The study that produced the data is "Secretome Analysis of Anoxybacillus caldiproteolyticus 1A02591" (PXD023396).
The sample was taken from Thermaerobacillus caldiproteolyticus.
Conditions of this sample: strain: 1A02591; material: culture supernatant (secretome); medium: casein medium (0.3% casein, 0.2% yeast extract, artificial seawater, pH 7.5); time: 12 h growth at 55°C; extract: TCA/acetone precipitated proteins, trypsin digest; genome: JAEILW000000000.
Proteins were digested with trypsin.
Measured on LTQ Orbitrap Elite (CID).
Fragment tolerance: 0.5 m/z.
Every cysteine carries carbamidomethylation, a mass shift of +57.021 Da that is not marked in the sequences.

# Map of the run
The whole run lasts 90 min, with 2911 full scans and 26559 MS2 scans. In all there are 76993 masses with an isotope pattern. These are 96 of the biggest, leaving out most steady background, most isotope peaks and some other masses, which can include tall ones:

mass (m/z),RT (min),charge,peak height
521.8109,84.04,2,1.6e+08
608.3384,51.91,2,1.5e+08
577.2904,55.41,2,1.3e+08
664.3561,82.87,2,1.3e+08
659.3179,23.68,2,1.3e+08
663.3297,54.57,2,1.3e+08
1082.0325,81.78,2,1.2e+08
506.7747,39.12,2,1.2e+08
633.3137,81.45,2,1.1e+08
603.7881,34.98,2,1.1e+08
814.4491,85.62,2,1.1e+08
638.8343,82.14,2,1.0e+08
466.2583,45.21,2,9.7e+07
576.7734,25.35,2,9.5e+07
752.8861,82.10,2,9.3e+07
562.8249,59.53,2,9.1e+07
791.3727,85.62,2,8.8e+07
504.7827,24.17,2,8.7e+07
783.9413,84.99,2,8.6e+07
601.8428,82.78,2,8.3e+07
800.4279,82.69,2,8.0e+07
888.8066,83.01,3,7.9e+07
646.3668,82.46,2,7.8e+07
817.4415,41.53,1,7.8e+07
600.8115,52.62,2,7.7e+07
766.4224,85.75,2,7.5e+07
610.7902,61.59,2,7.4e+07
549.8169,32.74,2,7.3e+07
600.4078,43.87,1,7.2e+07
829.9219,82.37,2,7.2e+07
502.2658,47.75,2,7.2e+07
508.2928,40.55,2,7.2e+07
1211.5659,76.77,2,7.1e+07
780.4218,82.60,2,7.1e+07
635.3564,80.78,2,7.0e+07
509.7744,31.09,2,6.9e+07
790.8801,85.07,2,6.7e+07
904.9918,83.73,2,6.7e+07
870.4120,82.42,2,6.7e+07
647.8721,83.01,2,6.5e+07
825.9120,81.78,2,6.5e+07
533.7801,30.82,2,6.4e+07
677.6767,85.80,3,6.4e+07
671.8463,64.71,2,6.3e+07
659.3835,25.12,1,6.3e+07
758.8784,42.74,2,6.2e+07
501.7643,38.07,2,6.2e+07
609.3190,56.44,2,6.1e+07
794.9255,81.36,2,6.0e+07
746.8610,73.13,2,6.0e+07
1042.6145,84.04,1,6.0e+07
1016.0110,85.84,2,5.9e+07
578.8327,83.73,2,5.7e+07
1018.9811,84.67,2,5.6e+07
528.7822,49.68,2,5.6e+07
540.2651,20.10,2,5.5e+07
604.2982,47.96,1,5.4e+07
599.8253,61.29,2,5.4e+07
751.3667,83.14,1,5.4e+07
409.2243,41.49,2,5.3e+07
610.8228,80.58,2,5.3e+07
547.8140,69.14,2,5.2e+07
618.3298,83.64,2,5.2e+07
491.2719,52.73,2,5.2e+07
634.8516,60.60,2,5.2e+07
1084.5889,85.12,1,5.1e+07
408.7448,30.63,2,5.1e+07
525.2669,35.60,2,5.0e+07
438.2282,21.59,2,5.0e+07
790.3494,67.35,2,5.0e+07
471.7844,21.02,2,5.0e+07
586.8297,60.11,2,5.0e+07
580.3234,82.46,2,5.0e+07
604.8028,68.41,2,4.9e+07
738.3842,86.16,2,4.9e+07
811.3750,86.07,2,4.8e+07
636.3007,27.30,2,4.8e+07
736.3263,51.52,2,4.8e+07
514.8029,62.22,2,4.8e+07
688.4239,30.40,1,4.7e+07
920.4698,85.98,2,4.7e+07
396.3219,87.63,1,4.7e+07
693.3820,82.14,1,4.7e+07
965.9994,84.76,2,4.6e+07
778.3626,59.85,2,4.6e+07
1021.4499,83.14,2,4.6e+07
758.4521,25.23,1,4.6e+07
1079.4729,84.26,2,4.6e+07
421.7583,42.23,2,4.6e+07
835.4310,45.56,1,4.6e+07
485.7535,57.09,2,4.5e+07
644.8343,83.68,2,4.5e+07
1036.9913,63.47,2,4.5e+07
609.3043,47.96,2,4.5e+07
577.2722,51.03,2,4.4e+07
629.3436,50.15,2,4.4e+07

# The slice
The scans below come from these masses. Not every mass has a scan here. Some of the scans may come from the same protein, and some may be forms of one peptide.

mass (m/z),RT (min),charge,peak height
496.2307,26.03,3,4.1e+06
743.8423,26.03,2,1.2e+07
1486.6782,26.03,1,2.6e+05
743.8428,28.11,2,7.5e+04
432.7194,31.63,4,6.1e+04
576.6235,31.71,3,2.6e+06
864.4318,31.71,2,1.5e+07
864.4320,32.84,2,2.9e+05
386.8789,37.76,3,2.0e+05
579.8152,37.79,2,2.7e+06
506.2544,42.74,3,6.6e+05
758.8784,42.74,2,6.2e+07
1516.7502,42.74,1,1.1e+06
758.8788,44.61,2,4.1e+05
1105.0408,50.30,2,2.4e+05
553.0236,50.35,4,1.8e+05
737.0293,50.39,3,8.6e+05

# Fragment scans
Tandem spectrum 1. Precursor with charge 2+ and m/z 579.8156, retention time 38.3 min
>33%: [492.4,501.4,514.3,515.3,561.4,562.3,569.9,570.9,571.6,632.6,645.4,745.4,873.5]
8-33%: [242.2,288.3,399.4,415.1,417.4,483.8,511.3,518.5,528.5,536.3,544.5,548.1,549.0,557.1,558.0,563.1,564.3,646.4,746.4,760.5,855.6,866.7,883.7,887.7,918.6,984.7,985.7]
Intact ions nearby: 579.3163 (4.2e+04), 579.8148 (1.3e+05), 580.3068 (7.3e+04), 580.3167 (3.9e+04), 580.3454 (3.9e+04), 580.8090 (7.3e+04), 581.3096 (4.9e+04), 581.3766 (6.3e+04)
Candidates, best first:
- RIEDALNATR | fairly high
Protein: Chaperonin GroEL (groEL, A0A7V9ZA54, Thermaerobacillus caldiproteolyticus)
Ions assigned:
mz,ion
242.2,a2
399.4,b3
514.3,b4
570.9,p-H2O^2
645.4,y6
646.4,y6 13C
760.5,y7
883.7,b8
984.7,b9

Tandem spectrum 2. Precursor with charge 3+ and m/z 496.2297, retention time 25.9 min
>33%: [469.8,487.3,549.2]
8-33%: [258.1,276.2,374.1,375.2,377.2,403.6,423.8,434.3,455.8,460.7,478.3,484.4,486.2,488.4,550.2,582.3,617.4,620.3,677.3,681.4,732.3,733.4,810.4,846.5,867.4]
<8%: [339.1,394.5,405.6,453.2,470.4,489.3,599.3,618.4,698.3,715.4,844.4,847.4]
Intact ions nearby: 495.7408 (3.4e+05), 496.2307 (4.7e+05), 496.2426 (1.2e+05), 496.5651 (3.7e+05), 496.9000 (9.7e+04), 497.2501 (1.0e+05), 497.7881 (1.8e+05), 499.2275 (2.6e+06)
Candidates, best first:
- EHTTIVEGAGDSDR | high
Protein: Chaperonin GroEL (groEL, A0A7V9ZA54, Thermaerobacillus caldiproteolyticus)
Ions assigned:
mz,ion
339.1,y7^2
377.2,y3
403.6,y8^2
405.6,b7^2
434.3,b8^2
460.7,b9-H2O^2
469.8,b9^2
549.2,y5
550.2,y5 13C
582.3,b5
599.3,b12^2
620.3,y6
677.3,y7
681.4,b6
810.4,b7
867.4,b8

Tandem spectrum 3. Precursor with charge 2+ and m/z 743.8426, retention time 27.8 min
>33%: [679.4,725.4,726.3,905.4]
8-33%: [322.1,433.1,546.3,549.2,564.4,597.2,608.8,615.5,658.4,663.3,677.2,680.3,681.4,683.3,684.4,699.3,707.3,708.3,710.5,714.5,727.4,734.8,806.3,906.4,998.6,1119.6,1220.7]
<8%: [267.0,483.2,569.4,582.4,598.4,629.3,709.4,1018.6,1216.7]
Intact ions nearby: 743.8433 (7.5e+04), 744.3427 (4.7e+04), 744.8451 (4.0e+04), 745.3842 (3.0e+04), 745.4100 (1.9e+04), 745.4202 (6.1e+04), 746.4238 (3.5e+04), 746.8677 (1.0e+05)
Same neutral mass as scan 2, at another charge, but 2 min later. Shared peaks include scan 2's b5, b6, y5 and y7.
Candidates, best first:
- EHTTIVEGAGDSDR | high
Protein: Chaperonin GroEL (groEL, A0A7V9ZA54, Thermaerobacillus caldiproteolyticus)
Ions assigned:
mz,ion
267.0,b2
549.2,y5
564.4,b5-H2O
582.4,b5
663.3,b6-H2O
677.2,y7
679.4,y13^2
681.4,b6
734.8,p-H2O^2
806.3,y8
905.4,y9
906.4,y9 13C
1018.6,y10
1119.6,y11
1220.7,y12

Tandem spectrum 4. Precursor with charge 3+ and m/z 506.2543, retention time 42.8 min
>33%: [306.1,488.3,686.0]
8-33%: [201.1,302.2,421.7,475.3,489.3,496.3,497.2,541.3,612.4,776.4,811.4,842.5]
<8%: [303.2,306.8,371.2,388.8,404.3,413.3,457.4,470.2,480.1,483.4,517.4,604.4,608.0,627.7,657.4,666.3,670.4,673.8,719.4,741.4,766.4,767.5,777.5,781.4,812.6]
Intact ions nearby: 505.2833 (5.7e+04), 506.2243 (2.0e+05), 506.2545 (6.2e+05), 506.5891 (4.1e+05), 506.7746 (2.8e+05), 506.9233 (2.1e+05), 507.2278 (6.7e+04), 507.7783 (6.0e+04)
Candidates, best first:
- VAEIQAEGDEATGVK | high
Protein: Chaperonin GroEL (groEL, A0A7V9ZA54, Thermaerobacillus caldiproteolyticus)
Ions assigned:
mz,ion
371.2,b7^2
388.8,y8^2
404.3,y4
413.3,b4
475.3,y5
488.3,y10^2
541.3,b5
604.4,y6
608.0,b12^2
612.4,b6
673.8,y13^2
686.0,b14^2
719.4,y7
741.4,b7
776.4,y8
777.5,y8 13C
781.4,b8-NH3

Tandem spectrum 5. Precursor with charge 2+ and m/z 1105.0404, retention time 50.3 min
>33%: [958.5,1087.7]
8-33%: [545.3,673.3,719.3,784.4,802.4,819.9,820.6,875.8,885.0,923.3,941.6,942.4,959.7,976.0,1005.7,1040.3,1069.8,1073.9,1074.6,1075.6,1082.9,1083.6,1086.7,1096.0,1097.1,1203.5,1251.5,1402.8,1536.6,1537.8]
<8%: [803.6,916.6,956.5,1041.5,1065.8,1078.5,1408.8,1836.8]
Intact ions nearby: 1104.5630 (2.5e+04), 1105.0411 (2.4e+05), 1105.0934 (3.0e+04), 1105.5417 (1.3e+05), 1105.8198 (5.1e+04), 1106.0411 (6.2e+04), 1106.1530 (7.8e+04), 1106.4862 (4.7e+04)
Candidates, best first:
- AQLEETTSEFDREKLQER | high
Protein: Chaperonin GroEL (groEL, A0A7V9ZA54, Thermaerobacillus caldiproteolyticus)
Ions assigned:
mz,ion
545.3,y4
673.3,y5
719.3,y11^2
784.4,y6-H2O
802.4,y6
803.6,y6 13C
819.9,y13^2
941.6,y7-NH3
942.4,y7-NH3 13C
958.5,y7
959.7,y7 13C
1005.7,y16^2
1069.8,y17^2
1096.0,p-H2O^2
1203.5,y9-NH3
1251.5,b11
1536.6,b13

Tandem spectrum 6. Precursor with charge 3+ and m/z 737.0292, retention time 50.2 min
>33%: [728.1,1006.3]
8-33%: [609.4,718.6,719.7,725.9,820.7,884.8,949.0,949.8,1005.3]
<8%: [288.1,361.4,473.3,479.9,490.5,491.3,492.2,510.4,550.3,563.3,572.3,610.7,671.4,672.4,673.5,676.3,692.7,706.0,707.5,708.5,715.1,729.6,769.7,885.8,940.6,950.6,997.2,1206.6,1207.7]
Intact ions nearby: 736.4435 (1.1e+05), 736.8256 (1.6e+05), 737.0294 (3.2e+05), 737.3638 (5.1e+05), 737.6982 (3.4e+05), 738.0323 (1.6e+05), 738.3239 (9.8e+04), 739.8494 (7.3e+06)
Candidates, best first:
- AQLEETTSEFDREKLQER | fairly high
Protein: Chaperonin GroEL (groEL, A0A7V9ZA54, Thermaerobacillus caldiproteolyticus)
Ions assigned:
mz,ion
672.4,b6
718.6,y11^2
769.7,y12^2
884.8,y14^2
949.0,y15^2
1005.3,y16^2

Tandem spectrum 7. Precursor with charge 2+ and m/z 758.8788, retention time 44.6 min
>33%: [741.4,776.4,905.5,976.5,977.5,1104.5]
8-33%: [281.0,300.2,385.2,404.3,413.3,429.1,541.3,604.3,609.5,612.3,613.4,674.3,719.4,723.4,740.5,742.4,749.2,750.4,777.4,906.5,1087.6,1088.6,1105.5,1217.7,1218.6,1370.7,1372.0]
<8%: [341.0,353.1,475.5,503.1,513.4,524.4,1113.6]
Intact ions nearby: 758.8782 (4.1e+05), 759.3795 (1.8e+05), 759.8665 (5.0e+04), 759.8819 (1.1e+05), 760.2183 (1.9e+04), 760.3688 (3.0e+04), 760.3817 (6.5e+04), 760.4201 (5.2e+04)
The same neutral mass as scan 4, at another charge, but 2 min later. Shared peaks include that scan's b5, b6, b7, y4, y5, y6, y7 and y8.
Candidates, best first:
- VAEIQAEGDEATGVK | high
Protein: Chaperonin GroEL (groEL, A0A7V9ZA54, Thermaerobacillus caldiproteolyticus)
Ions assigned:
mz,ion
300.2,b3
385.2,a4
404.3,y4
413.3,b4
475.5,y5
513.4,a5
524.4,b5-NH3
541.3,b5
604.3,y6
609.5,y12^2
612.3,b6
613.4,b6 13C
719.4,y7
723.4,b7-H2O
741.4,b7
742.4,b7 13C
776.4,y8
777.4,y8 13C
905.5,y9
906.5,y9 13C
976.5,y10
977.5,y10 13C
1087.6,y11-NH3
1088.6,y11-NH3 13C
1104.5,y11
1105.5,y11 13C
1113.6,b11
1217.7,y12
1218.6,y12 13C
1370.7,b14

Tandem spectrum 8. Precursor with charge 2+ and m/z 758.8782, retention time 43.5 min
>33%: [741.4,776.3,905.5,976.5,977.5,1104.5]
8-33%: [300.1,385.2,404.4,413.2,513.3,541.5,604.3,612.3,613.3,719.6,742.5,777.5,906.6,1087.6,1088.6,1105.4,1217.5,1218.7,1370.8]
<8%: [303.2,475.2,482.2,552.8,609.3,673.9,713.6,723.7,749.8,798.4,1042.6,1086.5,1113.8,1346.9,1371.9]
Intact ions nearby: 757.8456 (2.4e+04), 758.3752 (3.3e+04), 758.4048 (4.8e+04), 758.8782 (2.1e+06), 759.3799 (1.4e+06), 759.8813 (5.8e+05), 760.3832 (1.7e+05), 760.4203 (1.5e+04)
Same neutral mass as scan 4, in a different charge state. Recurring here: that scan's b6, b7, y4, y5, y6, y7, y8 and y13^2.
Candidates, best first:
- VAEIQAEGDEATGVK | high
Protein: Chaperonin GroEL (groEL, A0A7V9ZA54, Thermaerobacillus caldiproteolyticus)
Ions assigned:
mz,ion
300.1,b3
303.2,y3
385.2,a4
404.4,y4
413.2,b4
475.2,y5
513.3,a5
541.5,b5
552.8,y11^2
604.3,y6
609.3,y12^2
612.3,b6
613.3,b6 13C
673.9,y13^2
719.6,y7
741.4,b7
742.5,b7 13C
749.8,p-H2O^2
776.3,y8
798.4,b8
905.5,y9
906.6,y9 13C
976.5,y10
977.5,y10 13C
1042.6,b10
1086.5,y11-H2O
1087.6,y11-NH3
1088.6,y11-NH3 13C
1104.5,y11
1105.4,y11 13C
1217.5,y12
1218.7,y12 13C
1346.9,y13
1370.8,b14
1371.9,b14 13C

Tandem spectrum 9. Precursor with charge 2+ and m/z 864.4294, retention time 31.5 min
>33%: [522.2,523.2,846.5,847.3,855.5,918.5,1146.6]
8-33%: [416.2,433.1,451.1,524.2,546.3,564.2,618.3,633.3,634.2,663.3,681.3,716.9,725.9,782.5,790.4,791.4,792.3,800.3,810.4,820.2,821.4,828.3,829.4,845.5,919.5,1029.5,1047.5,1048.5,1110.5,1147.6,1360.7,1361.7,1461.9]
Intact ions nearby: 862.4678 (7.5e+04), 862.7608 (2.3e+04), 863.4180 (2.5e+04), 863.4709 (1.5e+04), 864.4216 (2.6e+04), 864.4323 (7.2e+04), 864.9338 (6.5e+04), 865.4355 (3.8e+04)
Compared with scan 3, this peptide measures about 241.17 Da heavier. Shared peaks include that scan's b6. Shifted by that mass: scan 3's y5 to 790.4 (y7 here), y7 to 918.5 (y9 here), y8 to 1047.5 (y10 here), y9 to 1146.6 (y11 here), y11 to 1360.7 (y13 here).
Candidates, best first:
- EHTTIVEGAGDSDRIK | high
Protein: Chaperonin GroEL (groEL, A0A7V9ZA54, Thermaerobacillus caldiproteolyticus)
Ions assigned:
mz,ion
416.2,y3
451.1,b4-H2O
564.2,b5-H2O
618.3,y5
663.3,b6-H2O
681.3,b6
782.5,a7 or b15-H2O^2
790.4,y7
800.3,y15^2
810.4,b7
855.5,p-H2O^2
918.5,y9
919.5,y9 13C
1029.5,y10-H2O
1047.5,y10
1048.5,y10 13C
1110.5,b11
1146.6,y11
1147.6,y11 13C
1360.7,y13
1361.7,y13 13C
1461.9,y14

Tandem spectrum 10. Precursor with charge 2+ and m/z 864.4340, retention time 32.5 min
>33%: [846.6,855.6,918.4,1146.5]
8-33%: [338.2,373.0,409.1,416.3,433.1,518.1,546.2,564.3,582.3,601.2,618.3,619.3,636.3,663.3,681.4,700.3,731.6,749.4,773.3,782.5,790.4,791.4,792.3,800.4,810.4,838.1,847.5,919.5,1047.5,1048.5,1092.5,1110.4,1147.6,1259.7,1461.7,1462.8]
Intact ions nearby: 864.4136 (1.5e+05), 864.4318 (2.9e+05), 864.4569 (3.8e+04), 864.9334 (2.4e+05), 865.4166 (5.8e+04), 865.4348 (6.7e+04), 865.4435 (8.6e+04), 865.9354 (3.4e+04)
The same precursor as scan 9. Recurring here: scan 9's y3, y5, y7, y9, y10, y11, y14 and y15^2.
Candidates, best first:
- EHTTIVEGAGDSDRIK | high
Protein: Chaperonin GroEL (groEL, A0A7V9ZA54, Thermaerobacillus caldiproteolyticus)
Ions assigned:
mz,ion
416.3,y3
564.3,b5-H2O
582.3,b5
601.2,y5-NH3
618.3,y5
663.3,b6-H2O
681.4,b6
731.6,y14^2
773.3,y7-NH3
790.4,y7
800.4,y15^2
810.4,b7
855.6,p-H2O^2
918.4,y9
919.5,y9 13C
1047.5,y10
1048.5,y10 13C
1092.5,b11-H2O
1110.4,b11
1146.5,y11
1147.6,y11 13C
1259.7,y12
1461.7,y14
1462.8,y14 13C

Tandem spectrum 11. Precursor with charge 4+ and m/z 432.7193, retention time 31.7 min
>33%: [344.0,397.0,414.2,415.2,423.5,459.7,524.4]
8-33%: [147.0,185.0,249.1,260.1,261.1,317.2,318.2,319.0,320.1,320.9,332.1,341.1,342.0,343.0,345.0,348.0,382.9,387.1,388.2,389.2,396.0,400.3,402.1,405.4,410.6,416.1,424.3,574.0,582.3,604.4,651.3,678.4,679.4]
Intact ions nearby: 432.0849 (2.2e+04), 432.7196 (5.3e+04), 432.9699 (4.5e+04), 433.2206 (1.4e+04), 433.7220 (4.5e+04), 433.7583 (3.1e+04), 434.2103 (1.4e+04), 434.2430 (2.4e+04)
Against scan 2, this peptide measures about 241.18 Da heavier. Recurring here: that scan's b5. Shifted by that mass, divided by the ion's charge: that scan's y7^2 to 459.7 (y9^2 here), y8^2 to 524.4 (y10^2 here).
Candidates, best first:
- EHTTIVEGAGDSDRIK | high
Protein: Chaperonin GroEL (groEL, A0A7V9ZA54, Thermaerobacillus caldiproteolyticus)
Ions assigned:
mz,ion
147.0,y1
249.1,b2-H2O
260.1,y2
341.1,b6^2
382.9,y11^3
459.7,y9^2
524.4,y10^2
574.0,y11^2
582.3,b5

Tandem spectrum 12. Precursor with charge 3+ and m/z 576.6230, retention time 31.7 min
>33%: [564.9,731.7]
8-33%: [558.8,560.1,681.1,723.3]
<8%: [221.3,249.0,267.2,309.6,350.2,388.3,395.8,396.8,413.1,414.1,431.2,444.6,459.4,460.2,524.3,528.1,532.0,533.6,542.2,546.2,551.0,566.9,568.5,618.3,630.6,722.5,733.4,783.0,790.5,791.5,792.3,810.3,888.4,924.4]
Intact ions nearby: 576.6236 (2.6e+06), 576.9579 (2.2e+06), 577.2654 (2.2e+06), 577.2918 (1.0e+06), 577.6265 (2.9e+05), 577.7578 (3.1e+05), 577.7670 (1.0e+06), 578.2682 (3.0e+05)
The same neutral mass as scan 9, in a different charge state and at about the same time. Shared peaks include that scan's b7, y5 and y7.
Candidates, best first:
- EHTTIVEGAGDSDRIK | high
Protein: Chaperonin GroEL (groEL, A0A7V9ZA54, Thermaerobacillus caldiproteolyticus)
Ions assigned:
mz,ion
249.0,b2-H2O
395.8,y7^2
431.2,y8^2
524.3,y10^2
564.9,y11-H2O^2
618.3,y5
630.6,y12^2
681.1,y13^2
723.3,y14-NH3^2
731.7,y14^2
733.4,y6
790.5,y7
792.3,b7-H2O
810.3,b7

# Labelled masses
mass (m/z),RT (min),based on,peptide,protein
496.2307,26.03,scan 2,EHTTIVEGAGDSDR,groEL
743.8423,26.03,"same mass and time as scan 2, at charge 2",EHTTIVEGAGDSDR,groEL
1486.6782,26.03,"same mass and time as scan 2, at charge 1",EHTTIVEGAGDSDR,groEL
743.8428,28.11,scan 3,EHTTIVEGAGDSDR,groEL
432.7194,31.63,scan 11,EHTTIVEGAGDSDRIK,groEL
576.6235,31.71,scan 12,EHTTIVEGAGDSDRIK,groEL
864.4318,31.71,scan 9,EHTTIVEGAGDSDRIK,groEL
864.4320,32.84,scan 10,EHTTIVEGAGDSDRIK,groEL
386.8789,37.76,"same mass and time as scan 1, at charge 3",RIEDALNATR,groEL
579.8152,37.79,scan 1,RIEDALNATR,groEL
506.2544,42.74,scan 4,VAEIQAEGDEATGVK,groEL
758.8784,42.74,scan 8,VAEIQAEGDEATGVK,groEL
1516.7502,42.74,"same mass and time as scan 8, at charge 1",VAEIQAEGDEATGVK,groEL
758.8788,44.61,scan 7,VAEIQAEGDEATGVK,groEL
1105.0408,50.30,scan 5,AQLEETTSEFDREKLQER,groEL
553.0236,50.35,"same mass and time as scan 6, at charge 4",AQLEETTSEFDREKLQER,groEL
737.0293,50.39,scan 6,AQLEETTSEFDREKLQER,groEL

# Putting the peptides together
- Scans 1, 2, 3, 4, 5, 6, 7, 8, 9, 10, 11 and 12: 5 peptides of Chaperonin GroEL (groEL, A0A7V9ZA54, Thermaerobacillus caldiproteolyticus). These scans cover residues 326-341, 349-366, 393-402 and 424-438 of its 540 residues.